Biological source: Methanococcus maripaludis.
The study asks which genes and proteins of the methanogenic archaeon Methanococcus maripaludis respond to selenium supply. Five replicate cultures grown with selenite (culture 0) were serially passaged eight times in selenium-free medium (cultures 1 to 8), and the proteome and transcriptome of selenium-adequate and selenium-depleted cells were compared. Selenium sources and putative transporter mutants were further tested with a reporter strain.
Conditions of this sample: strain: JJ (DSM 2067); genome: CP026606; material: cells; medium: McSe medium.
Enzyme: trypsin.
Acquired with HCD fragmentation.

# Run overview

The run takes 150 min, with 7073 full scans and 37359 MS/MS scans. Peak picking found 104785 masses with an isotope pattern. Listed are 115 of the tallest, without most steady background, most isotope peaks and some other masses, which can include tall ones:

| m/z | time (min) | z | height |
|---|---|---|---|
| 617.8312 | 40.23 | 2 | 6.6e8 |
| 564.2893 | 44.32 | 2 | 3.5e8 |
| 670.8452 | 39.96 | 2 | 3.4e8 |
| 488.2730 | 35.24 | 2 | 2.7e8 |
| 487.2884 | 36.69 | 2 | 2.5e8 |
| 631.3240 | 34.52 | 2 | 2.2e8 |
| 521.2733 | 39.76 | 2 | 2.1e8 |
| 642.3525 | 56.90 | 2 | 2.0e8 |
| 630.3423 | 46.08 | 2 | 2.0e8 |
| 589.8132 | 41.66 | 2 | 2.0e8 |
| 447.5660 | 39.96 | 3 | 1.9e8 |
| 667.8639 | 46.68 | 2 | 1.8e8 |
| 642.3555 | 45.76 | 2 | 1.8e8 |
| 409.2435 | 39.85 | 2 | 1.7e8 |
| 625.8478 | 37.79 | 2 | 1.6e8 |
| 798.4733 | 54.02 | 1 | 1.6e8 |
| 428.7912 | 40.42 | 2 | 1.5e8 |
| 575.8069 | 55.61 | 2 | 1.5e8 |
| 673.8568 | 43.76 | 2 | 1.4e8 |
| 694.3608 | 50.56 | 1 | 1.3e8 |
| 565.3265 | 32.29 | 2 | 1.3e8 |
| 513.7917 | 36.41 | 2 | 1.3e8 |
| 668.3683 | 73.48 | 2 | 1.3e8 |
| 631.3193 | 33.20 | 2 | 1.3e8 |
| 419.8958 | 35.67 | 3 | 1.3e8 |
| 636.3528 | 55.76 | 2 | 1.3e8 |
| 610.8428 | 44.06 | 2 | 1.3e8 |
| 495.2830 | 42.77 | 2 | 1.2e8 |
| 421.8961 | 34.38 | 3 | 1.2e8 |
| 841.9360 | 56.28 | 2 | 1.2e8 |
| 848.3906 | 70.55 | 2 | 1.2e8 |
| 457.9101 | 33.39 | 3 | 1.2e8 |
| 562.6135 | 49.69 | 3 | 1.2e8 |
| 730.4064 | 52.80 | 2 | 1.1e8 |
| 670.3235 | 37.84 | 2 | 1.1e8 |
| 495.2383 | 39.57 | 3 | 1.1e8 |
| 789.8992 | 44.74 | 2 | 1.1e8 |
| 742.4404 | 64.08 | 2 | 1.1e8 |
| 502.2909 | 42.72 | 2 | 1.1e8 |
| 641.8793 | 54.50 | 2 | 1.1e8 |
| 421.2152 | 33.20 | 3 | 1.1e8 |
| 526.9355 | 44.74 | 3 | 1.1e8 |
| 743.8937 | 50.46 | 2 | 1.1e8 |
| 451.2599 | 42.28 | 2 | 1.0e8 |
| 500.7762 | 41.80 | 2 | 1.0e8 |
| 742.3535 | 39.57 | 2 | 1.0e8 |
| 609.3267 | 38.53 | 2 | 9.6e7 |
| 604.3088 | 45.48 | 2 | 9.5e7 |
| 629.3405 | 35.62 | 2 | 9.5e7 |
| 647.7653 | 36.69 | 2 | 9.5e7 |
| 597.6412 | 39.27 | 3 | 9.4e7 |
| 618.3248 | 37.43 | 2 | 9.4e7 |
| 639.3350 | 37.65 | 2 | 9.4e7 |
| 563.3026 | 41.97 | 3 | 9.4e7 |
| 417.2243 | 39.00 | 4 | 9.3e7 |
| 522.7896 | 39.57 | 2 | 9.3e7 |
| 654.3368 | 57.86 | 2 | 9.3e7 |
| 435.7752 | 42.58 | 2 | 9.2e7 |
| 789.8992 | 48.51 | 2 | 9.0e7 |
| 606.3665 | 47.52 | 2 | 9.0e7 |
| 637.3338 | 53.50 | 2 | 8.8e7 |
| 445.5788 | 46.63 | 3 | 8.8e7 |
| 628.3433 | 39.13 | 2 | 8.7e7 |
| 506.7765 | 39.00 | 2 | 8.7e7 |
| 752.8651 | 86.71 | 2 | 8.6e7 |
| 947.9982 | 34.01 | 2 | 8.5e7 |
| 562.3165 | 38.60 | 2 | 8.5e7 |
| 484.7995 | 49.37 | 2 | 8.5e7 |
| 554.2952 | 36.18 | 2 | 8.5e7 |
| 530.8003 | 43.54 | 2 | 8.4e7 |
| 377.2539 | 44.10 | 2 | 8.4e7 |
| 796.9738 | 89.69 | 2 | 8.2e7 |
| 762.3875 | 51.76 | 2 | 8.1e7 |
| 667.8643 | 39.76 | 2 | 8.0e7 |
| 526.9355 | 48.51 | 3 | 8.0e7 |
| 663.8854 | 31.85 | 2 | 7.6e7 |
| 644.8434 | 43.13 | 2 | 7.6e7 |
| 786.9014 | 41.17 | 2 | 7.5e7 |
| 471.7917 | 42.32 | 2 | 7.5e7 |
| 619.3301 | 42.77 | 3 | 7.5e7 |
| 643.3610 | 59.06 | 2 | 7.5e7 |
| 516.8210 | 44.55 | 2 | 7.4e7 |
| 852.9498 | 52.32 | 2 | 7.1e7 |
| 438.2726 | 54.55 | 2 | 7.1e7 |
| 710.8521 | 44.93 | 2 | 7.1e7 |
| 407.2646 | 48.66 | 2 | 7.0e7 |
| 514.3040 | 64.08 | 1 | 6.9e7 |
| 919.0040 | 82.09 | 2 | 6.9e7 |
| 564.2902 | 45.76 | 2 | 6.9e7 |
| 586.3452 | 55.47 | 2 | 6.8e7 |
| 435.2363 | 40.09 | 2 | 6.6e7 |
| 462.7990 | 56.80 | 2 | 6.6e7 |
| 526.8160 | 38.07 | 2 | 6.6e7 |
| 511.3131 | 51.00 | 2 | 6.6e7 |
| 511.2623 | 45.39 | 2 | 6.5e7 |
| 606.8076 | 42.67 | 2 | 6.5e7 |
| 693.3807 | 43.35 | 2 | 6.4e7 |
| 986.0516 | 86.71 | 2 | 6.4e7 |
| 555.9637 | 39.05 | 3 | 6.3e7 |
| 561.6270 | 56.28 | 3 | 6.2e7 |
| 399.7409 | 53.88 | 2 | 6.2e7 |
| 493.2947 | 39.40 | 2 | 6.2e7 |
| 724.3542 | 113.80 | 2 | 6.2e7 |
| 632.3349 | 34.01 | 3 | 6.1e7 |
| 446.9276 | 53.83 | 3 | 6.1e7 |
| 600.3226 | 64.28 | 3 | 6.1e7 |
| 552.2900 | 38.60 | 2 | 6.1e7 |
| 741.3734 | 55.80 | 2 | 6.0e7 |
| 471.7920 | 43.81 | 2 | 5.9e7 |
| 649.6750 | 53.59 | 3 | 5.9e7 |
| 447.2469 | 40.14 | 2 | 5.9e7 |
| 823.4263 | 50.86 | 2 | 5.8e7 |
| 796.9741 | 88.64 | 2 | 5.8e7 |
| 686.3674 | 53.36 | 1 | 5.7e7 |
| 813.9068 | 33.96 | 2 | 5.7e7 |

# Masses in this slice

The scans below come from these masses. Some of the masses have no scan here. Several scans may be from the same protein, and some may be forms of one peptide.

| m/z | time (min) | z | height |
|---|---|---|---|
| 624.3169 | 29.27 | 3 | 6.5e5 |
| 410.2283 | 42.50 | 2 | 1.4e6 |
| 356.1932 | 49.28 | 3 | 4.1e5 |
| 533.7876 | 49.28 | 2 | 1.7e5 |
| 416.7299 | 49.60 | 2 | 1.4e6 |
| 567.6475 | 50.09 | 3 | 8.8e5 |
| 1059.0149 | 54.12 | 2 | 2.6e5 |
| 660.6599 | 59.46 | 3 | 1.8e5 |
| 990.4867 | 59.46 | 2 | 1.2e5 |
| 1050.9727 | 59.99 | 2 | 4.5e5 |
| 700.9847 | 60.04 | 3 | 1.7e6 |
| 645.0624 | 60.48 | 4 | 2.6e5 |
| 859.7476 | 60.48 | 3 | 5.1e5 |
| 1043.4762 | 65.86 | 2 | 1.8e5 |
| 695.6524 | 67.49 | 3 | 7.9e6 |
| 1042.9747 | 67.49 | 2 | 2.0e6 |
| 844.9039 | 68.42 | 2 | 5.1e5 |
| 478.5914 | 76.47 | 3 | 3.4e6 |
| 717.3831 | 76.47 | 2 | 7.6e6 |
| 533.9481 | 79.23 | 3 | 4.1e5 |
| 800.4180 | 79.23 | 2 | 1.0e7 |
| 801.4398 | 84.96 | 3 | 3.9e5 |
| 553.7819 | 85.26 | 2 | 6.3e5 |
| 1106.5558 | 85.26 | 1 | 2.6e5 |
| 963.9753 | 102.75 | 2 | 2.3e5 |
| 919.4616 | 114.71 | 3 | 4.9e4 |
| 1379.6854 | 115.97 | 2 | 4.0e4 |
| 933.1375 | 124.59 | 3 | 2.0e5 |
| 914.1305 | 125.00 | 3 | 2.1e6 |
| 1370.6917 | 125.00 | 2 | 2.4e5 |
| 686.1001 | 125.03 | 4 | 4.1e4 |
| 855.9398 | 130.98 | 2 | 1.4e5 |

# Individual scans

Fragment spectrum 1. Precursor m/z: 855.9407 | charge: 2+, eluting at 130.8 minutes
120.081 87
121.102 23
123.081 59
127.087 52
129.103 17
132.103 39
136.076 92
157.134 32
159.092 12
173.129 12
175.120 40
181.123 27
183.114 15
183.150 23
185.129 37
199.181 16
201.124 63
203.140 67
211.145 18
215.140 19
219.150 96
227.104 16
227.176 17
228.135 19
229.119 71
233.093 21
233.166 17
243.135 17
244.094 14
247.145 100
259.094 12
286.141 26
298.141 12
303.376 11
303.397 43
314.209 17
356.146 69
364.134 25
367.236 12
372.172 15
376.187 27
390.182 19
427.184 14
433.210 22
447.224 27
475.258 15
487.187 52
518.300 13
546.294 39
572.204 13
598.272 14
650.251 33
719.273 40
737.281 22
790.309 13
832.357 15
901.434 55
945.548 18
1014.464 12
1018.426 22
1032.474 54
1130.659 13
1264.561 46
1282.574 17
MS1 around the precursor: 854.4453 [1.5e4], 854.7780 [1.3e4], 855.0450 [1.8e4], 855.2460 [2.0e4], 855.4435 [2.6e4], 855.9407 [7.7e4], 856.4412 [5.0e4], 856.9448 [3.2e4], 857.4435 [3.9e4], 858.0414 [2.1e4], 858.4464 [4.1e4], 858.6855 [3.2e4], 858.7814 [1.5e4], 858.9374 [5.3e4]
Fragment matches:
b2 247.15
a2 219.15
imm(Y) 136.08
imm(F) 120.08
int(PEE) 356.15
y2 203.14
b8 901.43
b9 1032.47
int(PEEM) 487.19
b11-H2O 1264.56
b5 546.29
y1 132.10
y2-H2O 185.13
int(PEEMY) 650.25
int(FLDA) 447.22
int(FLD) 376.19
int(PEEMYS) 737.28
b11 1282.57
int(SLL) 314.21
b4 475.26
int(APEE) 427.18
a5 518.30
b9-H2O 1014.46
int(APE) 298.14
Matches:
1. VFLDAPEEMYSLLAL | high, 99%
From: Fructose-1,6-bisphosphate aldolase/phosphatase (fbp, A0A2L1C9W3)

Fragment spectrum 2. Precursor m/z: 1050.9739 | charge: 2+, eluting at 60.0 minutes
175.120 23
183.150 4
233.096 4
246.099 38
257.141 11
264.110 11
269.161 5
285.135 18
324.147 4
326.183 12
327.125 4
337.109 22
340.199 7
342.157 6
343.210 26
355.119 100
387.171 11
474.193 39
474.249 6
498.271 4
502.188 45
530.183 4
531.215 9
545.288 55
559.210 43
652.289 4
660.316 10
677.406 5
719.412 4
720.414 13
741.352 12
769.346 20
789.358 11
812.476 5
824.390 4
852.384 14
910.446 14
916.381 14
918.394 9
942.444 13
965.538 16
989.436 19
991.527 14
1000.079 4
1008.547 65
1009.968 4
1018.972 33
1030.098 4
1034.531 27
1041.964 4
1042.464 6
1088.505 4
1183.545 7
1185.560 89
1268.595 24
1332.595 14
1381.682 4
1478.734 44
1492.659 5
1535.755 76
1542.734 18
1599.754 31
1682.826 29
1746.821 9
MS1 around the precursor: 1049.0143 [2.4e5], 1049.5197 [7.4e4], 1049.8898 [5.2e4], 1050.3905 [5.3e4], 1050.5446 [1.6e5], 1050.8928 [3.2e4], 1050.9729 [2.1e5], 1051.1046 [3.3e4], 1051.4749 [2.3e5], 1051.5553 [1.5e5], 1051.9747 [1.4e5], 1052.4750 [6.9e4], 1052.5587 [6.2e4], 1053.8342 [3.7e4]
Fragment matches:
b3 355.12
y11 1185.56
y15-CH4SO 1535.76
y5 545.29
b4 502.19
y14-CH4SO 1478.73
b5 559.21
a4 474.19
precursor-CH4SO²⁺ 1018.97
y15 1599.75
y16-CH4SO 1682.83
y3 343.21
y12-CH4SO 1268.60
y1 175.12
b3-H2O 337.11
b7 769.35
y9 989.44
int(HF) 285.14
y14 1542.73
b8-CH4SO 852.38
y17-CH4SO²⁺ 910.45
b8 916.38
y12 1332.60
y17²⁺ 942.44
a7 741.35
y3-NH3 326.18
int(HF-CO) 257.14
y7 789.36
y6 660.32
a5 531.22
y16 1746.82
y8 918.39
b11 1183.55
int(HFG) 342.16
y4 474.25
precursor-NH3²⁺ 1042.46
b14-CH4SO 1492.66
precursor-H2O²⁺ 1041.96
y10 1088.51
a3 327.13
y13-CH4SO 1381.68
Matches:
1. GC(cam)HFGPIM(ox)PVAEEDAMPAR | high, 99%
From: Fructose-1,6-bisphosphate aldolase/phosphatase (fbp, A0A2L1C9W3)

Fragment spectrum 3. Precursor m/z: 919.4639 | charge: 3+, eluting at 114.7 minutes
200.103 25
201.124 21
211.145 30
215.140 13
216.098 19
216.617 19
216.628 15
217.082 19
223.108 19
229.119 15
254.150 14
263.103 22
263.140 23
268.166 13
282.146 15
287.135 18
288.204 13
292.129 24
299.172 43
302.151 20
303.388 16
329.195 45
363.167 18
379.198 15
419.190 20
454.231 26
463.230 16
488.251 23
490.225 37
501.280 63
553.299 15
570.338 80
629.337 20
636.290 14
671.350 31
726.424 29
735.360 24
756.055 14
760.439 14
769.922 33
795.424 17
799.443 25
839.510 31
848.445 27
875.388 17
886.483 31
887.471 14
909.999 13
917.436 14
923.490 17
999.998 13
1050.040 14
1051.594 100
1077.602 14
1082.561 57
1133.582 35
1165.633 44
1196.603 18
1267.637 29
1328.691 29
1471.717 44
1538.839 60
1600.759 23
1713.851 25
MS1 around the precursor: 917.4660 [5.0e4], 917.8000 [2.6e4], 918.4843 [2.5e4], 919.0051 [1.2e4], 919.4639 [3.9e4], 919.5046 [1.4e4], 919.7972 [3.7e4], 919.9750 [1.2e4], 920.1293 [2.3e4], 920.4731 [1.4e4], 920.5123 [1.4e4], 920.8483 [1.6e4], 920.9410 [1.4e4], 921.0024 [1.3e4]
Fragment matches:
y9 1082.56
y13 1471.72
y3-H2O 490.23
y21²⁺ 1133.58
y11 1267.64
y7 848.45
int(PAVGE) 454.23
b2 200.10
y15 1713.85
int(SGF) 292.13
y6 735.36
y14 1600.76
int(GFP) 302.15
y10 1196.60
b3 287.14
int(PAVGEV) 553.30
y5 636.29
y18²⁺ 1000.00
int(PAV) 268.17
Matches:
1. AQSGFPAVGEVLEGFANPHLVAGWM(ox)R | high, 98%
From: Fructose-1,6-bisphosphate aldolase/phosphatase (fbp, A0A2L1C9W3)

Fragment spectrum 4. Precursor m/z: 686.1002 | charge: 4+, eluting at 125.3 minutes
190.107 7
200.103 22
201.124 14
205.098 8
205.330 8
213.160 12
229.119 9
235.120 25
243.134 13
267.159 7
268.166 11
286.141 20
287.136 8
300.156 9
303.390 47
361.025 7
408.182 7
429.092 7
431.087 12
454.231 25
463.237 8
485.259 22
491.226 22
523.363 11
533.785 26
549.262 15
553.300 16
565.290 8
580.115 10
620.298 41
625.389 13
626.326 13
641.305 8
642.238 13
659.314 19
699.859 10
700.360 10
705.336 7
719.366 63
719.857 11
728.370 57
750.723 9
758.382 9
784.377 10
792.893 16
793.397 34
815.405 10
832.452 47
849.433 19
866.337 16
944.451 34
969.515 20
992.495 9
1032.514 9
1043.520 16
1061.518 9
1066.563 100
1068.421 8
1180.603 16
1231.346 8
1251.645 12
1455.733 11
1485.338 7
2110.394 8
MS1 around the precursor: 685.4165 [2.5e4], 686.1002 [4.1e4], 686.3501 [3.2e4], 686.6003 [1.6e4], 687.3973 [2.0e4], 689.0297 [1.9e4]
Fragment matches:
y9 1066.56
y6 719.37
y13²⁺ 728.37
y7 832.45
y5 620.30
y14²⁺+i 793.40
b10 944.45
y9²⁺ 533.79
int(PH) 235.12
int(PAVGE) 454.23
y8²⁺ 485.26
b2 200.10
b5 491.23
y8 969.52
int(VGE) 286.14
y15²⁺ 849.43
b7 659.31
y14²⁺ 792.89
y10 1180.60
b11 1043.52
int(PAVGEV) 553.30
y4 549.26
int(EV-CO) 201.12
y11²⁺ 626.33
int(LE) 243.13
y11 1251.65
int(VL) 213.16
y13-NH3²⁺ 719.86
y13 1455.73
int(PAV) 268.17
y14-NH3²⁺ 784.38
y12²⁺+i 700.36
y12²⁺ 699.86
b9 815.41
y21³⁺ 750.72
int(EV) 229.12
b8 758.38
int(LEG) 300.16
int(GF) 205.10
b3 287.14
b7-H2O 641.31
Matches:
1. AQSGFPAVGEVLEGFANPHLVAGWMR picked at isotope +1 | high, 99%
From: Fructose-1,6-bisphosphate aldolase/phosphatase (fbp, A0A2L1C9W3)

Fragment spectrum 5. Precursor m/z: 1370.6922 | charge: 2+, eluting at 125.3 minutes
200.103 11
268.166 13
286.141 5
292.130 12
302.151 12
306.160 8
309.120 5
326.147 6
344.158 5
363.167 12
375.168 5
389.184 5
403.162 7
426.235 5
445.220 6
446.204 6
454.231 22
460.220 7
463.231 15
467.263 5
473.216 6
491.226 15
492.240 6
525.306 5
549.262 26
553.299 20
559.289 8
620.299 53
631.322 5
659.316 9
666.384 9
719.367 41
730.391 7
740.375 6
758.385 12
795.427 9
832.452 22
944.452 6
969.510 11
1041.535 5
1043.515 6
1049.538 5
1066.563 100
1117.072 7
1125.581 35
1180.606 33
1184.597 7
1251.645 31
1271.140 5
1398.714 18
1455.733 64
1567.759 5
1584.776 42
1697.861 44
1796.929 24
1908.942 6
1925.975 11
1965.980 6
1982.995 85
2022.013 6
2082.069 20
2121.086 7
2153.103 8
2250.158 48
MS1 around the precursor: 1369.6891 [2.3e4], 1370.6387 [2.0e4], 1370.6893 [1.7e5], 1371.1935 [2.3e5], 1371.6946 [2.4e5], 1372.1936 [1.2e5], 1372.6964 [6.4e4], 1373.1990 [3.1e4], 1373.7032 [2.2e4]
Against scan 3, the neutral mass is about 16.00 Da lighter. Shared peaks include that scan's b2. Shifted by that mass: that scan's y5 to 620.30, y6 to 719.37, y7 to 832.45, y9 to 1066.56, y10 to 1180.61.
Fragment matches:
y9 1066.56
y18 1983.00
y13 1455.73
y5 620.30
y21 2250.16
y15 1697.86
y14 1584.78
y6 719.37
y21²⁺ 1125.58
y10 1180.61
y11 1251.65
y4 549.26
y16 1796.93
y7 832.45
int(PAVGE) 454.23
y19 2082.07
int(PAVGEV) 553.30
y12 1398.71
b5 491.23
a5 463.23
int(PAV) 268.17
b8 758.39
int(GFP) 302.15
int(SGF) 292.13
y17 1925.98
b2 200.10
y8 969.51
b7 659.32
y2 306.16
y20 2153.10
a8 730.39
y21-NH3²⁺ 1117.07
b21 2121.09
b4-H2O 326.15
y18-NH3 1965.98
y3 492.24
b20 2022.01
b10 944.45
b5-H2O 473.22
b19 1908.94
b8-H2O 740.38
b11 1043.52
a7 631.32
y24²⁺ 1271.14
y19²⁺ 1041.54
int(SGFP) 389.18
y9-NH3 1049.54
y14-NH3 1567.76
int(VGE) 286.14
b4 344.16
Matches:
1. AQSGFPAVGEVLEGFANPHLVAGWMR | high, 99%
From: Fructose-1,6-bisphosphate aldolase/phosphatase (fbp, A0A2L1C9W3)

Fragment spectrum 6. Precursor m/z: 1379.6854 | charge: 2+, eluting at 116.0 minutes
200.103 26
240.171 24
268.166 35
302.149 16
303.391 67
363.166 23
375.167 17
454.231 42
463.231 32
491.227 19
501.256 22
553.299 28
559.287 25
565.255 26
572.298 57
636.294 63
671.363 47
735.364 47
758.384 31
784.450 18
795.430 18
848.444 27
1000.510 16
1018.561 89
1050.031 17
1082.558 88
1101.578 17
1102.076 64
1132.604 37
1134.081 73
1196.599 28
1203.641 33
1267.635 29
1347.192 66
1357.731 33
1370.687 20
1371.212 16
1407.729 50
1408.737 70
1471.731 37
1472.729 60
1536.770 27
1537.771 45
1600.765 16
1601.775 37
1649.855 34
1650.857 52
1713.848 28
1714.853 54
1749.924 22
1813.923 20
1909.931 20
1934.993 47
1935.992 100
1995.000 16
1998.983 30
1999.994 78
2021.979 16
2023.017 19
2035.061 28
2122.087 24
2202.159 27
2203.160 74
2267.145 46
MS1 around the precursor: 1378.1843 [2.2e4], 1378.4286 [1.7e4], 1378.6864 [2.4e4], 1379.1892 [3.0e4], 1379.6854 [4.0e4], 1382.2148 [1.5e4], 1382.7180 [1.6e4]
Fragment matches:
y18-CH4SO 1935.99
y9-CH4SO 1018.56
y9 1082.56
y18 1999.99
y21-CH4SO 2203.16
y21²⁺ 1134.08
precursor-CH4SO²⁺ 1347.19
y21-CH4SO²⁺ 1102.08
y5 636.29
y13 1472.73
y5-CH4SO 572.30
y15 1714.85
y15-CH4SO 1650.86
y6-CH4SO 671.36
y6 735.36
y21 2267.15
y14-CH4SO 1537.77
int(PAVGE) 454.23
y14 1601.78
b15-H2O 1471.73
int(PAV) 268.17
a5 463.23
b8 758.38
b13-H2O 1267.64
int(PAVGEV) 553.30
y19-CH4SO 2035.06
y7 848.44
b2 200.10
y4 565.26
b21 2122.09
y16-CH4SO 1749.92
precursor-NH3²⁺ 1370.69
y16 1813.92
b19 1909.93
b5 491.23
b20 2023.02
y7-CH4SO 784.45
y19²⁺ 1050.03
a20 1995.00
y18²⁺ 1000.51
Matches:
1. AQSGFPAVGEVLEGFAN(deam)PHLVAGWM(ox)R picked at isotope +1 | medium, 75%
2. AQSGFPAVGEVLEGFANPHLVAGWM(ox)R picked at isotope +2 | very low, 15%
From: Fructose-1,6-bisphosphate aldolase/phosphatase (fbp, A0A2L1C9W3)

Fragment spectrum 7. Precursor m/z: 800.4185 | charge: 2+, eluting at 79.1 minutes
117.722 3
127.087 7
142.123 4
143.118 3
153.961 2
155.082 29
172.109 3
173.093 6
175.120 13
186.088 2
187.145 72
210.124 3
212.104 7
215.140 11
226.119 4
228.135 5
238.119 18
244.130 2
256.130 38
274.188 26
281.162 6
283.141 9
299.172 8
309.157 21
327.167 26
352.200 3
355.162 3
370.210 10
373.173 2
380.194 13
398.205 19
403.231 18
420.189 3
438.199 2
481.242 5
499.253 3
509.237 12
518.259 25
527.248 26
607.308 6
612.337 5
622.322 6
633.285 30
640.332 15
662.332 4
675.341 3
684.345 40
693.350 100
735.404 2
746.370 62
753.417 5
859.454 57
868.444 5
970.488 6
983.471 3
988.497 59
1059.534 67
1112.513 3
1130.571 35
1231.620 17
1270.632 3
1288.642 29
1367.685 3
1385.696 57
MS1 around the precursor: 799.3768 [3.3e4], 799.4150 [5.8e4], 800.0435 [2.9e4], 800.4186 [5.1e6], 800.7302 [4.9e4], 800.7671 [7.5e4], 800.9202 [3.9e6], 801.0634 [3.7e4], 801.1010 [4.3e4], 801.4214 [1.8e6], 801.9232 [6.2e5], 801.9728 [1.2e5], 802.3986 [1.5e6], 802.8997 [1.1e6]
Fragment matches:
y13²⁺ 693.35
a2 187.15
y9 1059.53
y6 746.37
y8 988.50
y7 859.45
y13 1385.70
y13-H2O²⁺ 684.35
int(PGT) 256.13
y10 1130.57
y5 633.29
int(PG) 155.08
y12 1288.64
int(PGTA) 327.17
y2 274.19
int(PGTAAE) 527.25
y4 518.26
int(PGTAA) 398.21
y3 403.23
int(PGT-H2O) 238.12
y11 1231.62
y1 175.12
b2 215.14
int(PG-CO) 127.09
y8-H2O 970.49
int(TA) 173.09
y11-H2O²⁺ 607.31
b7 612.34
int(TAA-H2O) 226.12
y13-H2O 1367.69
y12-H2O 1270.63
int(TAA) 244.13
int(TAAE) 373.17
Matches:
1. TIPGTAAEILDDEVR | high, 99%
From: 5-amino-6-(D-ribitylamino)uracil--L-tyrosine 4-hydroxyphenyl transferase 2 (cofH2, Q6M160)

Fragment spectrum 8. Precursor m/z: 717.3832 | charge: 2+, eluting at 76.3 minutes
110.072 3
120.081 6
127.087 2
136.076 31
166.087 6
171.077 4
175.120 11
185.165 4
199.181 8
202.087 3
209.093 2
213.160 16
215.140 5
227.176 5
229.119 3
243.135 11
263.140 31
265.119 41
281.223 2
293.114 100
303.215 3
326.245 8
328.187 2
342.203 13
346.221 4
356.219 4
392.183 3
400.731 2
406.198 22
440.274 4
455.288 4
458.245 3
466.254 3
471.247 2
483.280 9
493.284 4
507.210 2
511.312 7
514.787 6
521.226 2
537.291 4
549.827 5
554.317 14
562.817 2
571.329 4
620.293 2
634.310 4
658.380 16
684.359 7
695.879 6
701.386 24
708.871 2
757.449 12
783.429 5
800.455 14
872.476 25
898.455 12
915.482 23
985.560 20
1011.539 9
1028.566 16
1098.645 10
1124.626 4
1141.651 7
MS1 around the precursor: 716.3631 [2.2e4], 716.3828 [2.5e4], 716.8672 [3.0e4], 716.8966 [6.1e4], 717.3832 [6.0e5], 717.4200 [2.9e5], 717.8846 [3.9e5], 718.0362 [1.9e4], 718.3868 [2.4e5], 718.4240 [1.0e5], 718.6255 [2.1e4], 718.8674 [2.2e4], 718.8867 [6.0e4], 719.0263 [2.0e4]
Fragment matches:
b2 293.11
a2 265.12
imm(Y) 136.08
y5 701.39
y7 915.48
b3 406.20
y8 1028.57
y6 800.46
y4 554.32
int(ILD) 342.20
y7-NH3 898.46
int(EI) 243.14
y1 175.12
y8-NH3 1011.54
y3 483.28
int(IL-CO) 199.18
y5-NH3 684.36
y9 1141.65
y8²⁺ 514.79
imm(F) 120.08
int(EI-CO) 215.14
int(IL) 227.18
y6-NH3 783.43
y9-NH3 1124.63
y2 346.22
int(EIL) 356.22
b5 634.31
y9²⁺ 571.33
y4-NH3 537.29
imm(H) 110.07
int(LD) 229.12
y3-NH3 466.25
y7²⁺ 458.25
y6²⁺ 400.73
int(LDV) 328.19
y9-NH3²⁺ 562.82
precursor-NH3²⁺ 708.87
int(EILD) 471.25
Matches:
1. YEILDVFAHK(carb)R | fairly high, 90%
From: Fructose-1,6-bisphosphate aldolase/phosphatase (fbp, A0A2L1C9W3)

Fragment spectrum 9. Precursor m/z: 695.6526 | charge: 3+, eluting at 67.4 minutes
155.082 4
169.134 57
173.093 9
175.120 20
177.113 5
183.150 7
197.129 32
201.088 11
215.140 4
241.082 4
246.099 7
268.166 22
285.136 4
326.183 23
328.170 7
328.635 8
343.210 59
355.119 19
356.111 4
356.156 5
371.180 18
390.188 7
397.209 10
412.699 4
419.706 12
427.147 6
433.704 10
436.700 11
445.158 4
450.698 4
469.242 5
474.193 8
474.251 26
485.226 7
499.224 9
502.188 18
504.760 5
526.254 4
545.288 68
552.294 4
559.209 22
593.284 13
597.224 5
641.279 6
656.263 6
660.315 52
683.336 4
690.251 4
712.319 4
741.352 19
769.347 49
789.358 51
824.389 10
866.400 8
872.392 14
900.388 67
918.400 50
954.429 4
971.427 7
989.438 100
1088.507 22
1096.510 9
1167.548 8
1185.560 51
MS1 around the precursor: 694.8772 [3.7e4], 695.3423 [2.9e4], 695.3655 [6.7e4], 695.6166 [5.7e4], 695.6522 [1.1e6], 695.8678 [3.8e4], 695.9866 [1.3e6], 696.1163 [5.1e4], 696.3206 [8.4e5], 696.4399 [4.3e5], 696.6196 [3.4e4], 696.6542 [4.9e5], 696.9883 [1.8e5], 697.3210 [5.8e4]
Compared with scan 2, the neutral mass is about 16.00 Da lighter. The peaks in common include scan 2's y4, y5, y6, y7, y8, y9, y10 and y11. Moved by the same mass: that scan's b8 to 900.39, b11 to 1167.55.
Fragment matches:
y9 989.44
y5 545.29
b8 900.39
y3 343.21
int(PV-CO) 169.13
y6 660.32
y11 1185.56
y7 789.36
y8 918.40
b7 769.35
int(PV) 197.13
y4 474.25
y3-NH3 326.18
y10 1088.51
int(GPI) 268.17
b5 559.21
y1 175.12
b3 355.12
a7 741.35
b4 502.19
a8 872.39
y11²⁺ 593.28
int(AE) 201.09
int(PVAE) 397.21
b10 1096.51
b9²⁺ 499.22
int(AE-CO) 173.09
b6²⁺ 328.64
a4 474.19
b11 1167.55
y9-H2O 971.43
int(MPV) 328.17
b6 656.26
int(PVAEED) 641.28
b8²⁺ 450.70
int(HF) 285.14
int(AEED) 445.16
int(PVAEE) 526.25
int(GP) 155.08
Matches:
1. GC(cam)HFGPIMPVAEEDAMPAR | high, 99%
From: Fructose-1,6-bisphosphate aldolase/phosphatase (fbp, A0A2L1C9W3)

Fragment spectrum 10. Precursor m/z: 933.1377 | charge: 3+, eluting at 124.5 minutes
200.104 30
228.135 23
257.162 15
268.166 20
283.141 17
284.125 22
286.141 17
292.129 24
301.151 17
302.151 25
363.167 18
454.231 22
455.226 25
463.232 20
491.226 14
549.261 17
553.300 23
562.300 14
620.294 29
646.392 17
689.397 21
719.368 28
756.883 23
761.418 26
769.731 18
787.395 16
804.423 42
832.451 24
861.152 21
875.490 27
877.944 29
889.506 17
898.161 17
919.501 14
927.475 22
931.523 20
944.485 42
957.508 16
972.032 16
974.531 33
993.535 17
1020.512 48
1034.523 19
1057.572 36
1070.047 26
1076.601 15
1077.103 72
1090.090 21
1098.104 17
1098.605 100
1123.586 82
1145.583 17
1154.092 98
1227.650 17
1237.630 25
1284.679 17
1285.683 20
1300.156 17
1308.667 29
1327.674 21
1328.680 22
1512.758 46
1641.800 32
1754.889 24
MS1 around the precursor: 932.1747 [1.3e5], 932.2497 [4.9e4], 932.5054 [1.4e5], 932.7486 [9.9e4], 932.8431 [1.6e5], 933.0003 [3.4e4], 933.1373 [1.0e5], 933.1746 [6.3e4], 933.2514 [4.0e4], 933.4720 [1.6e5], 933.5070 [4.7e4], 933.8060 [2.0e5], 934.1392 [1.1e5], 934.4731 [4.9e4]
Relative to scan 5, the neutral mass is about 57.02 Da heavier. Recurring here: scan 5's b2, b5, y4, y5, y6 and y7. Shifted by that mass: that scan's y9 to 1123.59, y10 to 1237.63, y11 to 1308.67, y13 to 1512.76, y14 to 1641.80.
Fragment matches:
y21²⁺ 1154.09
y9 1123.59
y18²⁺ 1020.51
y13 1512.76
y14 1641.80
b2 200.10
y5 620.29
y11 1308.67
y15²⁺ 877.94
y6 719.37
y19²⁺ 1070.05
int(GFP) 302.15
y10 1237.63
int(SGF) 292.13
y15 1754.89
y7 832.45
y13²⁺ 756.88
int(PAVGEV) 553.30
int(AVG) 228.14
y16²⁺ 927.48
int(PAVGE) 454.23
a5 463.23
int(PAV) 268.17
int(ANP) 283.14
int(VGE) 286.14
y21-NH3²⁺ 1145.58
y4 549.26
y9²⁺ 562.30
b5 491.23
Matches:
1. AQSGFPAVGEVLEGFANPH(cam)LVAGWMR | medium, 75%
From: Fructose-1,6-bisphosphate aldolase/phosphatase (fbp, A0A2L1C9W3), if the peptide is right

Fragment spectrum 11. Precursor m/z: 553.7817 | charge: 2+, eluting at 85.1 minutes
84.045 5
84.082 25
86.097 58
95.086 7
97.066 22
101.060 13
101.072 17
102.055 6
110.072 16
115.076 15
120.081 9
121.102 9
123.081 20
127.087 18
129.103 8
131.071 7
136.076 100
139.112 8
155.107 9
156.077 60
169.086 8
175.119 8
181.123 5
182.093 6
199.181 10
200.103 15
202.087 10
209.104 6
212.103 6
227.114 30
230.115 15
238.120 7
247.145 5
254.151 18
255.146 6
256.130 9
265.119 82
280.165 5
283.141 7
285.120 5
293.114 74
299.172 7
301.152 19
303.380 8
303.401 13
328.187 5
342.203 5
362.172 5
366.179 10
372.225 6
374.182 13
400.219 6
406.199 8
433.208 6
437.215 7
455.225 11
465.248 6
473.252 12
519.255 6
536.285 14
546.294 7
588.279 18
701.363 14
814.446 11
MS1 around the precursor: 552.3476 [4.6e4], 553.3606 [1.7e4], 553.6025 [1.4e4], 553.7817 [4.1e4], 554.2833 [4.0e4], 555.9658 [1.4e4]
Compared with scan 8, the neutral mass is about 327.20 Da lighter. Shared peaks include scan 8's b2 and b3. Moved by the same mass: scan 8's y3 to 156.08 (y1 here), y4 to 227.11 (y2 here), y5 to 374.18 (y3 here), y6 to 473.25 (y4 here), y7 to 588.28 (y5 here).
Fragment matches:
imm(Y) 136.08
a2 265.12
b2 293.11
y1 156.08
imm(L/I) 86.10
y2 227.11
y5 588.28
imm(H) 110.07
y6 701.36
y3 374.18
y4 473.25
y7 814.45
imm(F) 120.08
b3 406.20
imm(E) 102.06
int(DVFA) 433.21
y2-H2O 209.10
imm(E-H2O) 84.05
int(DVF) 362.17
int(ILD) 342.20
int(LDV) 328.19
int(VF) 247.15
Matches:
1. YEILDVFAH | high, 99%
From: Fructose-1,6-bisphosphate aldolase/phosphatase (fbp, A0A2L1C9W3)

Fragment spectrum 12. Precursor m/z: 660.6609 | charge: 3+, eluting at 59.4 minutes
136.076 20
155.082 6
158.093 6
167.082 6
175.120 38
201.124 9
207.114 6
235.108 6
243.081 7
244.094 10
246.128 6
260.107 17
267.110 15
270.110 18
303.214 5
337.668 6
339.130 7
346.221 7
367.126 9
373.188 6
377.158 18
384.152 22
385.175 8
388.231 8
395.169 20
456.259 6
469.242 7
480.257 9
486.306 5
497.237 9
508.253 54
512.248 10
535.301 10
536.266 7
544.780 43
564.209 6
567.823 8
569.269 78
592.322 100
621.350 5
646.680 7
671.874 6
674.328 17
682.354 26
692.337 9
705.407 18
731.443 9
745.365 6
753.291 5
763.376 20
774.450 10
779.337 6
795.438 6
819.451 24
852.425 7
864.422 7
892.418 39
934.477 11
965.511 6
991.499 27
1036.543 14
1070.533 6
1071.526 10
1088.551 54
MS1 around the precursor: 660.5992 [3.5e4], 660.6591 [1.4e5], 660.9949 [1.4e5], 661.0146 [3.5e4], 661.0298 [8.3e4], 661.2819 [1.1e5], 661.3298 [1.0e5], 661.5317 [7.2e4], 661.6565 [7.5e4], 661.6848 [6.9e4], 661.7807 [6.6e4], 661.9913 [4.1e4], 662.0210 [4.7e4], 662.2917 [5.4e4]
Fragment matches:
y5 592.32
b4 508.25
y10 1088.55
y10²⁺ 544.78
b8 892.42
y1 175.12
y9 991.50
y7 819.45
int(PGDN) 384.15
b7 763.38
b3 395.17
b3-H2O 377.16
int(PGD) 270.11
y6 705.41
b6-H2O 674.33
b2 267.11
y8 934.48
y4 535.30
y10-NH3 1071.53
b6 692.34
a4 480.26
int(PGDNI) 497.24
int(PSAE) 385.18
y3 388.23
a8 864.42
y10-NH3²⁺ 536.27
b7-H2O²⁺ 373.19
y10-H2O 1070.53
b6-H2O²⁺ 337.67
int(PG) 155.08
b7-H2O 745.37
y1-NH3 158.09
Matches:
1. HEQLPSAEPGDNIGFNVR | high, 99%
From: Elongation factor 1-alpha (tuf, Q6LXI1)

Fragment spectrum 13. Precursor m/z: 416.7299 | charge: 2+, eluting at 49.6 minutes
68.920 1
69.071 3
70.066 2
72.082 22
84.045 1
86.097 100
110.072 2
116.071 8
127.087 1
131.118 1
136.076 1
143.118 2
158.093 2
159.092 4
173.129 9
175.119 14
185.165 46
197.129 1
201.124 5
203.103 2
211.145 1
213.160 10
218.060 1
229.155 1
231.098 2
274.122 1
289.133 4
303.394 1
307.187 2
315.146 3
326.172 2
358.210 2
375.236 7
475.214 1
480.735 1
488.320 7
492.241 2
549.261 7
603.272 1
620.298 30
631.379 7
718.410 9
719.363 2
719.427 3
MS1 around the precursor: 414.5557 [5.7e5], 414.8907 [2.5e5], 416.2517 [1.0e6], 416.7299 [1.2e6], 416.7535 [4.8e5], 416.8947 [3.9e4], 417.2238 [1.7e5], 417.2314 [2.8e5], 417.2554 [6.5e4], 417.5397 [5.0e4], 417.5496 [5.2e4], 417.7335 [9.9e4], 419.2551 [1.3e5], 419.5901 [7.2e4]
Relative to scan 5, the neutral mass is about 1907.92 Da lighter. Recurring here: scan 5's y3, y4, y5 and y6. Moved by the same mass: that scan's b21 to 213.16 (b2 here).
Fragment matches:
imm(L/I) 86.10
a2 185.17
y5 620.30
imm(V) 72.08
y1 175.12
b2 213.16
y4 549.26
y2-NH3 289.13
imm(W) 159.09
int(AGW) 315.15
y1-NH3 158.09
y6 719.36
y3 492.24
y5-NH3 603.27
y3-NH3 475.21
Matches:
1. LVAGWMR | high, 99%
From: Fructose-1,6-bisphosphate aldolase/phosphatase (fbp, A0A2L1C9W3)

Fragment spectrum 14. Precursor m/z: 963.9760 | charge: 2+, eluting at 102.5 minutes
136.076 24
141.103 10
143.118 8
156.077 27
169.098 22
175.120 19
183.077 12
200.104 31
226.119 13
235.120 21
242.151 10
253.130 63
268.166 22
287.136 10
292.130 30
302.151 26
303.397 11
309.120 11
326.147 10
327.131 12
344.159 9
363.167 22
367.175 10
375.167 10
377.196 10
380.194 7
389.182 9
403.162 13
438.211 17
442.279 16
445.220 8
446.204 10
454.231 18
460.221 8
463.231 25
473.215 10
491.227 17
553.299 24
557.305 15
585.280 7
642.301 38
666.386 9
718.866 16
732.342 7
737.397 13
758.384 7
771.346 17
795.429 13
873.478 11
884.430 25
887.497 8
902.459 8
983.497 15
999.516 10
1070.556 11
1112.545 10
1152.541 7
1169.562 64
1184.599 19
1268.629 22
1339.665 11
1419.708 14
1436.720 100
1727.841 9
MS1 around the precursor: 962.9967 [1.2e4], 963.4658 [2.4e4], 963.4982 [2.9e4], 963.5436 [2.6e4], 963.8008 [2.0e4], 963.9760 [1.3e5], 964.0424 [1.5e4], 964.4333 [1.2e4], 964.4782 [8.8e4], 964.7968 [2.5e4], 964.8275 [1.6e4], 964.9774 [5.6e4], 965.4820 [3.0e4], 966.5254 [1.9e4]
Relative to scan 5, this peptide measures about 813.43 Da lighter. Shared peaks include scan 5's b2, b4, b5 and b8. Shifted by that mass: scan 5's y8 to 156.08 (y1 here), y9 to 253.13 (y2 here), y10 to 367.18 (y3 here), y11 to 438.21 (y4 here), y12 to 585.28 (y5 here).
Fragment matches:
y14 1436.72
y11 1169.56
y2 253.13
y6 642.30
b2 200.10
int(SGF) 292.13
y1 156.08
int(GFP) 302.15
a5 463.23
y8 884.43
int(PAVGEV) 553.30
int(PA) 169.10
y12 1268.63
int(PAV) 268.17
y2-H2O 235.12
int(PAVGE) 454.23
b5 491.23
y7 771.35
y4 438.21
y14²⁺ 718.87
y9 983.50
b2-NH3 183.08
b4-NH3 327.13
y13 1339.67
y3 367.18
b5-H2O 473.22
b3 287.14
int(PA-CO) 141.10
b4-H2O 326.15
y10 1112.55
b4 344.16
int(SGFP) 389.18
y17 1727.84
y5 585.28
y11-NH3 1152.54
b8 758.38
Matches:
1. AQSGFPAVGEVLEGFANPH | high, 99%
From: Fructose-1,6-bisphosphate aldolase/phosphatase (fbp, A0A2L1C9W3)

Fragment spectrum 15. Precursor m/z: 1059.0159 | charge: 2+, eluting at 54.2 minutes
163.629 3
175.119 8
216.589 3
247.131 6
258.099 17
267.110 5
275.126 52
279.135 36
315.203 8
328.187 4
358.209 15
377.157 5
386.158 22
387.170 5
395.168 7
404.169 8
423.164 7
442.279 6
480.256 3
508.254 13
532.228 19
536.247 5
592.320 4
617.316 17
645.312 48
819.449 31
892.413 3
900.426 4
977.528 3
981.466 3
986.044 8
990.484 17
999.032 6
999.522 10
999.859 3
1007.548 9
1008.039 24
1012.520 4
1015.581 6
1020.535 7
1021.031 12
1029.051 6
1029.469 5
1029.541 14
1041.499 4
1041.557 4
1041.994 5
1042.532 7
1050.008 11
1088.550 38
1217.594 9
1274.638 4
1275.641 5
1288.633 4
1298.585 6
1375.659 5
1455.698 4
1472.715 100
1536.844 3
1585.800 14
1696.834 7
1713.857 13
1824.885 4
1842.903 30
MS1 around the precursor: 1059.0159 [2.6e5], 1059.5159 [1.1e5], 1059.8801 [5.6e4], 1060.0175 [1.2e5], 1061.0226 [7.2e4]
Against scan 12, the neutral mass is about 137.06 Da heavier. Recurring here: that scan's y1, y5, y7 and y10. Shifted by that mass: that scan's b2 to 404.17 (b3 here), b3 to 532.23 (b4 here), b4 to 645.31 (b5 here), b7 to 900.43 (b8 here), b8 to 1029.47 (b9 here).
Fragment matches:
y14 1472.72
b2 275.13
b5 645.31
y10 1088.55
y7 819.45
y17 1842.90
b3-H2O 386.16
b4 532.23
a5 617.32
y18²⁺ 990.48
y15 1585.80
y16 1713.86
int(HEQL) 508.25
precursor-H2O²⁺ 1050.01
y11 1217.59
b3 404.17
y1 175.12
y16-NH3 1696.83
int(HEQ) 395.17
b12 1298.59
a2 247.13
int(HE) 267.11
int(HEQ-H2O) 377.16
b9 1029.47
y13 1375.66
b8 900.43
y5 592.32
y17-H2O 1824.89
y12 1288.63
y14-NH3 1455.70
Matches:
1. HHEQLPSAEPGDNIGFNVR | high, 99%
From: Elongation factor 1-alpha (tuf, Q6LXI1)

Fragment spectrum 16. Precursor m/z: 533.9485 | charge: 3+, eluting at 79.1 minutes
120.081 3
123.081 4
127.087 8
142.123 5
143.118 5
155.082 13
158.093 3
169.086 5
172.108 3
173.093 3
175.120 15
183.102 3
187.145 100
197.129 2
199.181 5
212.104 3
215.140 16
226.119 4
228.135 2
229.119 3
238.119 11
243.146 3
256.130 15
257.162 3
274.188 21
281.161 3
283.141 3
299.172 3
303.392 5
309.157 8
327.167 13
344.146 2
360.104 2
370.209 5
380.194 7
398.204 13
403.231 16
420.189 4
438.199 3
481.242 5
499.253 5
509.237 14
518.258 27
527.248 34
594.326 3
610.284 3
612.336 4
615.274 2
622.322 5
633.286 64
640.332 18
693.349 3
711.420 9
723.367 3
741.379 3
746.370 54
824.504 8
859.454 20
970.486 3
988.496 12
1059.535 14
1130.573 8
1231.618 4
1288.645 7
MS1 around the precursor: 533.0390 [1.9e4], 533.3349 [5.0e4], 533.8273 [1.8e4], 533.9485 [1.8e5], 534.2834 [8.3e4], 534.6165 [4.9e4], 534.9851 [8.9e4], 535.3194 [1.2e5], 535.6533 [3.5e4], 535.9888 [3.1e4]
The same neutral mass as scan 7, at another charge and at about the same time. Shared peaks include that scan's y6, y7, y8, y9, y10, y11, y12 and y13²⁺.
Fragment matches:
a2 187.15
y5 633.29
y6 746.37
int(PGTAAE) 527.25
y4 518.26
y2 274.19
y7 859.45
y3 403.23
b2 215.14
y1 175.12
int(PGT) 256.13
y9 1059.54
int(PGTA) 327.17
int(PGTAA) 398.20
int(PG) 155.08
y8 988.50
int(PGT-H2O) 238.12
y10 1130.57
int(PG-CO) 127.09
y12 1288.65
y11 1231.62
b7 612.34
int(LD) 229.12
b8-H2O 723.37
y8-H2O 970.49
int(TA) 173.09
y2-NH3 257.16
y13²⁺ 693.35
y1-NH3 158.09
b7-H2O 594.33
b8 741.38
int(DDE) 360.10
b2-H2O 197.13
y5-H2O 615.27
int(LDD) 344.15
Matches:
1. TIPGTAAEILDDEVR | high, 99%
From: 5-amino-6-(D-ribitylamino)uracil--L-tyrosine 4-hydroxyphenyl transferase 2 (cofH2, Q6M160)

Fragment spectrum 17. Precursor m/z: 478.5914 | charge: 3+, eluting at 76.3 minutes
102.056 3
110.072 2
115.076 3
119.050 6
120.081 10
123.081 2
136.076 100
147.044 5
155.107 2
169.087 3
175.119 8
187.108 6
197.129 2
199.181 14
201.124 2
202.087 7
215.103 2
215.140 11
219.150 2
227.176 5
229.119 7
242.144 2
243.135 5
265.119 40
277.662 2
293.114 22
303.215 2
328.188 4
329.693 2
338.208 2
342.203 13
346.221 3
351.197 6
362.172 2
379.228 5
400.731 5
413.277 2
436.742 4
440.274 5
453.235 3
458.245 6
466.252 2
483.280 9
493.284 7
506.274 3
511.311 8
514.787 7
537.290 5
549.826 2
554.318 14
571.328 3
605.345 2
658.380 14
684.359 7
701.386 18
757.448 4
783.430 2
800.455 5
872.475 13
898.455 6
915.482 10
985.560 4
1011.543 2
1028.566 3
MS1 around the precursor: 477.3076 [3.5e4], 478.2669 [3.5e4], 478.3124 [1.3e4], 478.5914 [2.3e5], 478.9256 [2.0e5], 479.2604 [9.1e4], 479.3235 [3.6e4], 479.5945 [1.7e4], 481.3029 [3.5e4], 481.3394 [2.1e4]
Same neutral mass as scan 8, at another charge and at about the same time. The peaks in common include that scan's y5, y6, y6²⁺, y7, y7²⁺, y8, y8²⁺ and y9²⁺.
Fragment matches:
imm(Y) 136.08
a2 265.12
b2 293.11
y5 701.39
y4 554.32
int(IL-CO) 199.18
int(ILD) 342.20
int(EI-CO) 215.14
y7 915.48
imm(F) 120.08
y3 483.28
y1 175.12
int(LD) 229.12
y8²⁺ 514.79
y5-NH3 684.36
y5²⁺ 351.20
y7²⁺ 458.25
y7-NH3 898.46
int(DV-CO) 187.11
int(IL) 227.18
y6 800.46
y6²⁺ 400.73
int(EI) 243.14
y4-NH3 537.29
int(LDV) 328.19
y8 1028.57
y2 346.22
imm(E) 102.06
y8-NH3²⁺ 506.27
y9²⁺ 571.33
y4²⁺ 277.66
y3-NH3 466.25
y8-NH3 1011.54
y3²⁺ 242.14
y6-NH3 783.43
int(DV) 215.10
int(LD-CO) 201.12
imm(H) 110.07
int(DVF) 362.17
Matches:
1. YEILDVFAHK(carb)R | fairly high, 90%
From: Fructose-1,6-bisphosphate aldolase/phosphatase (fbp, A0A2L1C9W3)

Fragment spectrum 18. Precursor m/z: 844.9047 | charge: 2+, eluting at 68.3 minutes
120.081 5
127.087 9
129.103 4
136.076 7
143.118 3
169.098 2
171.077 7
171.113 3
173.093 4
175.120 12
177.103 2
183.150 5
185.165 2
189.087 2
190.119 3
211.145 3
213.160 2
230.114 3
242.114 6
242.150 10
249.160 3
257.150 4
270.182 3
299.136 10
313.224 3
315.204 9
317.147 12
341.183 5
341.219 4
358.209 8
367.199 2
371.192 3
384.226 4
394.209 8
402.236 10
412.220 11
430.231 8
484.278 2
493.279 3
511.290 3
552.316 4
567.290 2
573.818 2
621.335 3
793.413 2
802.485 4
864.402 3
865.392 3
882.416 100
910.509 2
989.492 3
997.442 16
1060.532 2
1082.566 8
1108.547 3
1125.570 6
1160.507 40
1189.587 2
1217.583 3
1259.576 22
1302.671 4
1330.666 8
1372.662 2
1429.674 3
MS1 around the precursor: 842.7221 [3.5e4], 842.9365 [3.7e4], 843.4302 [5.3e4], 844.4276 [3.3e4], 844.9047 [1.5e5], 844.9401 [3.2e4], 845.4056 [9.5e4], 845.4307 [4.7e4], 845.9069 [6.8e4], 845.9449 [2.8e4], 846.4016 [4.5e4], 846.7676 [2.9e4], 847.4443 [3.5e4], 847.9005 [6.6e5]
Fragment matches:
y8 882.42
y10 1160.51
y11 1259.58
y9 997.44
b4 317.15
y1 175.12
b5-H2O 412.22
int(AGL) 242.15
a5 402.24
b4-H2O 299.14
b5 430.23
b2-H2O 171.08
imm(Y) 136.08
b3-H2O 242.11
imm(F) 120.08
int(AGLV) 341.22
int(TA) 173.09
y13 1429.67
int(GL) 171.11
y8-H2O 864.40
b6-H2O 511.29
int(GLV) 270.18
int(TAG) 230.11
int(GL-CO) 143.12
y8-NH3 865.39
y5 567.29
int(LV-CO) 185.17
y12 1372.66
int(LV) 213.16
b2 189.09
Matches:
1. STAGLVYDPSMTSGFR | high, 99%
From: Fructose-1,6-bisphosphate aldolase/phosphatase (fbp, A0A2L1C9W3)

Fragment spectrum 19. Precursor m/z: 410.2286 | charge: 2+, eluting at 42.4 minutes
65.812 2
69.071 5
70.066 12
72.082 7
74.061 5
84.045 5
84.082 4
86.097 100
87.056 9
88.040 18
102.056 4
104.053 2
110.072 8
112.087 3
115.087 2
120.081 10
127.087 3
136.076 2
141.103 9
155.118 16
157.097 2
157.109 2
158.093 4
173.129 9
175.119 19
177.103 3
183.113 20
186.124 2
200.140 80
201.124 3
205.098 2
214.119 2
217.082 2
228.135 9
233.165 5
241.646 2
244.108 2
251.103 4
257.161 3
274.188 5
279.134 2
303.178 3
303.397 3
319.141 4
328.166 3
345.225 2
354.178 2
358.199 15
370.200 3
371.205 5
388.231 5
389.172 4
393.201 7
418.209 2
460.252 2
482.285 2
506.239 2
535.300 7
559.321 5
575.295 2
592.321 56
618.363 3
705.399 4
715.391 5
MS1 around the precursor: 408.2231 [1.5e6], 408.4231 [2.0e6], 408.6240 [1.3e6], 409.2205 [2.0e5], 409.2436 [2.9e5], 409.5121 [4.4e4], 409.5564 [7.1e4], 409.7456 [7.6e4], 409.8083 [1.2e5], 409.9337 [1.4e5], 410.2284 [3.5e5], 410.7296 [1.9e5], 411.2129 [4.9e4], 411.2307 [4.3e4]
Compared with scan 12, the neutral mass is about 1160.52 Da lighter. Shared peaks include that scan's y1, y3, y4, y5 and y6.
Fragment matches:
imm(L/I) 86.10
a2 200.14
y5 592.32
y1 175.12
imm(F) 120.08
b2 228.14
a1 87.06
imm(V) 72.08
y4 535.30
y3 388.23
y3-NH3 371.21
y2 274.19
y6 705.40
y1-NH3 158.09
int(GFN) 319.14
a3 257.16
imm(R-NH3) 112.09
int(GF-CO) 177.10
int(NV-CO) 186.12
int(GFNV) 418.21
y5-NH3 575.30
int(GF) 205.10
int(NV) 214.12
y1-H2O 157.11
Matches:
1. NIGFNVR | high, 99%
From: Elongation factor 1-alpha (tuf, Q6LXI1)

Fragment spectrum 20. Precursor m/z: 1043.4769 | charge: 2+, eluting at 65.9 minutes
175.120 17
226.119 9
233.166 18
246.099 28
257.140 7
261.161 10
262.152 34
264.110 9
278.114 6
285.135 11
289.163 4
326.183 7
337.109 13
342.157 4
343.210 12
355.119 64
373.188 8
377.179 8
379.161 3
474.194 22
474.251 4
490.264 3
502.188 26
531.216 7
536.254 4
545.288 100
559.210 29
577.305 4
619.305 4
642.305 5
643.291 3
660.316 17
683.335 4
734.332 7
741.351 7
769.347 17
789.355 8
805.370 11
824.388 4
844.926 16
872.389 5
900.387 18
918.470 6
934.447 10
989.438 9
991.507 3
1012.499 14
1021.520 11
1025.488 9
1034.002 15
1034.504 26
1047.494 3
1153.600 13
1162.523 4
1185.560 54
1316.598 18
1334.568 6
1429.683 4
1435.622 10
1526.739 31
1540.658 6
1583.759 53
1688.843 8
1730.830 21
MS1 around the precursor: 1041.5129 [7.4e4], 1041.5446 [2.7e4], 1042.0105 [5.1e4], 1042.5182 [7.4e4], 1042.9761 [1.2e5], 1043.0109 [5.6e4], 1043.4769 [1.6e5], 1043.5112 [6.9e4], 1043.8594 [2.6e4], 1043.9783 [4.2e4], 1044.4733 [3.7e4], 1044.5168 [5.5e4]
Fragment matches:
y5 545.29
b3 355.12
y11 1185.56
y15 1583.76
y14 1526.74
b5 559.21
b4 502.19
a4 474.19
y16 1730.83
y12 1316.60
b8 900.39
y6 660.32
y1 175.12
b7 769.35
b3-H2O 337.11
y3 343.21
int(HF) 285.14
y17²⁺ 934.45
y9 989.44
y7 789.36
y3-NH3 326.18
a7 741.35
int(HF-CO) 257.14
a5 531.22
b14 1540.66
a8 872.39
y6-H2O 642.31
int(HFG) 342.16
y13 1429.68
y4 474.25
y6-NH3 643.29
Matches:
1. GC(cam)HFGPIMPVAEEDAMPAR picked at isotope +1 | high, 99%
From: Fructose-1,6-bisphosphate aldolase/phosphatase (fbp, A0A2L1C9W3)

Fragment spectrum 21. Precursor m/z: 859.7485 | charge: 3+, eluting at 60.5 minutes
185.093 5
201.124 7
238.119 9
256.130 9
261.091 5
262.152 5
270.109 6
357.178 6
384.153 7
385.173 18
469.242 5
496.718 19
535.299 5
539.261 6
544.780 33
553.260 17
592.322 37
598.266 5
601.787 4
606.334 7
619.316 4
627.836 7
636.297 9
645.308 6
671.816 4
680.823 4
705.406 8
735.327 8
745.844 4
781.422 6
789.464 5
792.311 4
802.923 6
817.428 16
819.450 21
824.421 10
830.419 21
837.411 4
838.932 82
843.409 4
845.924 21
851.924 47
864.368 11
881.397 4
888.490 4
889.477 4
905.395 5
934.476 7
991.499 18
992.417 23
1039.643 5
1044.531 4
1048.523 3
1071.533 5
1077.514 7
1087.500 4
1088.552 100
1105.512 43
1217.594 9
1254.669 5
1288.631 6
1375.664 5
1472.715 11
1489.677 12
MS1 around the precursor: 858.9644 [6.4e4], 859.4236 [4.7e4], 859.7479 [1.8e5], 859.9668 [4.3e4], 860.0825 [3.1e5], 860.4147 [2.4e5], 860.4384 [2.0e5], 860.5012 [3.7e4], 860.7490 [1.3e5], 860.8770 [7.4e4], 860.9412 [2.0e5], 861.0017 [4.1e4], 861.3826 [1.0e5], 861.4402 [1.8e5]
Relative to scan 15, this peptide measures about 460.21 Da heavier. Recurring here: scan 15's y5, y7, y10, y11, y12, y13 and y14. Moved by the same mass: scan 15's b2 to 735.33 (b6 here), b3 to 864.37 (b7 here), b5 to 1105.51 (b9 here), b9 to 1489.68 (b13 here).
Fragment matches:
y10 1088.55
b9 1105.51
y5 592.32
y10²⁺ 544.78
y7 819.45
b8²⁺ 496.72
int(PSAE) 385.17
y9 991.50
b9²⁺ 553.26
b13 1489.68
y14 1472.72
b7 864.37
b11-H2O²⁺ 636.30
y11 1217.59
int(PSA-H2O) 238.12
int(PSA) 256.13
y6 705.41
b6 735.33
int(PGDN) 384.15
y8 934.48
a9 1077.51
b2 201.12
y12 1288.63
int(PGD) 270.11
b11²⁺ 645.31
y13 1375.66
int(PS) 185.09
b5 598.27
y10-NH3 1071.53
y4 535.30
int(EM) 261.09
b10²⁺ 601.79
b12²⁺ 680.82
b12-H2O²⁺ 671.82
b9-H2O 1087.50
Matches:
1. TVEMHHEQLPSAEPGDNIGFNVR | high, 99%
From: Elongation factor 1-alpha (tuf, Q6LXI1)

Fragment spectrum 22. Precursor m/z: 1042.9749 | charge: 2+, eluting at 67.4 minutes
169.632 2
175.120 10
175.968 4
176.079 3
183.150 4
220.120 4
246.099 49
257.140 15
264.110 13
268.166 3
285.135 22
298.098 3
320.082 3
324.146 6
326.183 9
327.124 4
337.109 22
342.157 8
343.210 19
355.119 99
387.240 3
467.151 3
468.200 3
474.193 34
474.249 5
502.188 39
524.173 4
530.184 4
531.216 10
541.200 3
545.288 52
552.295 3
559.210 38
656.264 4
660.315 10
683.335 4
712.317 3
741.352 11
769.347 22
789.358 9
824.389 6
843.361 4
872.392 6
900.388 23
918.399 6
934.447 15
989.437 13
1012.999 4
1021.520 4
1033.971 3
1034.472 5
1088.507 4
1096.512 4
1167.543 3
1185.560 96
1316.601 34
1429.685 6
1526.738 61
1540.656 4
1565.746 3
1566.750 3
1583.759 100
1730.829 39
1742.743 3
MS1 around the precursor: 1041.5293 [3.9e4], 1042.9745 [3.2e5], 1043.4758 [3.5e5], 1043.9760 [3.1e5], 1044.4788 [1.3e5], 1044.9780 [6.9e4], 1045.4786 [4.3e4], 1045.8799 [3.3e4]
Same neutral mass as scan 9, in a different charge state and at about the same time. Shared peaks include scan 9's y4, y5, y6, y7, y8, y9, y10 and y11.
Fragment matches:
y15 1583.76
b3 355.12
y11 1185.56
y14 1526.74
y5 545.29
y16 1730.83
b4 502.19
b5 559.21
a4 474.19
y12 1316.60
b8 900.39
int(HF) 285.14
b3-H2O 337.11
b7 769.35
y3 343.21
y17²⁺ 934.45
int(HF-CO) 257.14
y9 989.44
a7 741.35
y6 660.32
y1 175.12
a5 531.22
y7 789.36
y3-NH3 326.18
int(HFG) 342.16
a8 872.39
y13 1429.69
y8 918.40
y4 474.25
precursor-H2O²⁺+i 1034.47
y10 1088.51
b10 1096.51
a3 327.12
b6 656.26
b14 1540.66
y15-H2O+i 1566.75
y15-H2O 1565.75
precursor-H2O²⁺ 1033.97
b11 1167.54
int(GPI) 268.17
b16 1742.74
b5-H2O 541.20
int(C(cam)H) 298.10
Matches:
1. GC(cam)HFGPIMPVAEEDAMPAR | high, 99%
From: Fructose-1,6-bisphosphate aldolase/phosphatase (fbp, A0A2L1C9W3)

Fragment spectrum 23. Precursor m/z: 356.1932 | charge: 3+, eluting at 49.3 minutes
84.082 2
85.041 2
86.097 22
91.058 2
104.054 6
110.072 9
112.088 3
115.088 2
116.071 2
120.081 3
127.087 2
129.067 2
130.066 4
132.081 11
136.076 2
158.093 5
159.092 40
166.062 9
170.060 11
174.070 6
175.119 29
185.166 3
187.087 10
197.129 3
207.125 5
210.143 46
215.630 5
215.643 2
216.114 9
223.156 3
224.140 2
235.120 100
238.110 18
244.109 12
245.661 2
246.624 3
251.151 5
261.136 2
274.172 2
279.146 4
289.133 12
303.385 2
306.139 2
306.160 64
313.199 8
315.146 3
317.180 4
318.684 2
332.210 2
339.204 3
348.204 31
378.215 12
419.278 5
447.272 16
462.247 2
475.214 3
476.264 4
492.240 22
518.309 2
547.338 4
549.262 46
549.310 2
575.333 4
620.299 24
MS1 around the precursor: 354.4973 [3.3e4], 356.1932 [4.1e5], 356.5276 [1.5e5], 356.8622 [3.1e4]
Compared with scan 13, this peptide measures about 234.11 Da heavier. Recurring here: that scan's y1, y3, y4 and y5. Shifted by that mass: scan 13's b2 to 447.27 (b4 here).
Fragment matches:
b2 235.12
y2 306.16
y4 549.26
imm(W) 159.09
b3 348.20
y1 175.12
y5 620.30
y3 492.24
imm(L/I) 86.10
y3-NH3²⁺ 238.11
b4 447.27
y2-NH3 289.13
int(GW) 244.11
int(GW-CO) 216.11
imm(H) 110.07
imm(M) 104.05
int(HL) 251.15
a4 419.28
y1-NH3 158.09
a2 207.13
b6 575.33
a6 547.34
imm(R-NH3) 112.09
y3-NH3 475.21
int(AGW) 315.15
y3²⁺ 246.62
int(HL-CO) 223.16
int(AG) 129.07
b5 518.31
b4²⁺ 224.14
Matches:
1. PHLVAGWMR | high, 99%
From: Fructose-1,6-bisphosphate aldolase/phosphatase (fbp, A0A2L1C9W3)

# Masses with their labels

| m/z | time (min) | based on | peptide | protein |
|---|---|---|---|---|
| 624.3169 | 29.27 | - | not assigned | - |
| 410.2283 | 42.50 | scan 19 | NIGFNVR | tuf |
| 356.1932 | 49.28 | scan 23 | PHLVAGWMR | fbp |
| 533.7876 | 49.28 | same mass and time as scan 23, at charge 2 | PHLVAGWMR | fbp |
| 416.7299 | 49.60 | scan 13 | LVAGWMR | fbp |
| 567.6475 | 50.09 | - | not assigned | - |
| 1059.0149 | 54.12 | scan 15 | HHEQLPSAEPGDNIGFNVR | tuf |
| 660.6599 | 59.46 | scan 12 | HEQLPSAEPGDNIGFNVR | tuf |
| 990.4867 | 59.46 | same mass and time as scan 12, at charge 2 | HEQLPSAEPGDNIGFNVR | tuf |
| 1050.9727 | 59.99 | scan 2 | GC(cam)HFGPIM(ox)PVAEEDAMPAR | fbp |
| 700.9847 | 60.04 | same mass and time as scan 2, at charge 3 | GC(cam)HFGPIM(ox)PVAEEDAMPAR | fbp |
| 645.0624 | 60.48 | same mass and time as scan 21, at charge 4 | TVEMHHEQLPSAEPGDNIGFNVR | tuf |
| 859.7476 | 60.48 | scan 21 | TVEMHHEQLPSAEPGDNIGFNVR | tuf |
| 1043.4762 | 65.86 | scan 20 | GC(cam)HFGPIMPVAEEDAMPAR picked at isotope +1 | fbp |
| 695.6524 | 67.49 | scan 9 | GC(cam)HFGPIMPVAEEDAMPAR | fbp |
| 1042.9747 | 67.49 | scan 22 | GC(cam)HFGPIMPVAEEDAMPAR | fbp |
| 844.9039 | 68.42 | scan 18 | STAGLVYDPSMTSGFR | fbp |
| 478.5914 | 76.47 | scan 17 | YEILDVFAHK(carb)R | fbp |
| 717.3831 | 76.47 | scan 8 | YEILDVFAHK(carb)R | fbp |
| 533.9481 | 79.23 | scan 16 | TIPGTAAEILDDEVR | cofH2 |
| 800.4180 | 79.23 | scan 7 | TIPGTAAEILDDEVR | cofH2 |
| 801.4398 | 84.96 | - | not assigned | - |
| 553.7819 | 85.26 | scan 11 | YEILDVFAH | fbp |
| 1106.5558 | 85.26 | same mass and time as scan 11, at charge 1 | YEILDVFAH | fbp |
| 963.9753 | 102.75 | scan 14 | AQSGFPAVGEVLEGFANPH | fbp |
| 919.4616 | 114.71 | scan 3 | AQSGFPAVGEVLEGFANPHLVAGWM(ox)R | fbp |
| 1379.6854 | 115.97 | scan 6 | AQSGFPAVGEVLEGFAN(deam)PHLVAGWM(ox)R picked at isotope +1 (uncertain) | fbp |
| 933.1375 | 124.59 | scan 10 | AQSGFPAVGEVLEGFANPH(cam)LVAGWMR (uncertain) | fbp, if the peptide is right |
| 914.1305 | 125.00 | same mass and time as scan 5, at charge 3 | AQSGFPAVGEVLEGFANPHLVAGWMR | fbp |
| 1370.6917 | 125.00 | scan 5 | AQSGFPAVGEVLEGFANPHLVAGWMR | fbp |
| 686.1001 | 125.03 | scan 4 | AQSGFPAVGEVLEGFANPHLVAGWMR picked at isotope +1 | fbp |
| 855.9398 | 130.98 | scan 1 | VFLDAPEEMYSLLAL | fbp |

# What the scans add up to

- Scans 1, 2, 3, 4, 5, 6, 8, 9, 11, 13, 14, 17, 18, 20, 22 and 23: 9 peptides of Fructose-1,6-bisphosphate aldolase/phosphatase (fbp, A0A2L1C9W3). These scans cover residues 152-193 and 241-285 of its 383 residues. Scan 10 may belong here too.
- Scans 12, 15, 19 and 21: 4 peptides of Elongation factor 1-alpha (tuf, Q6LXI1). These scans cover residues 274-296 of its 428 residues.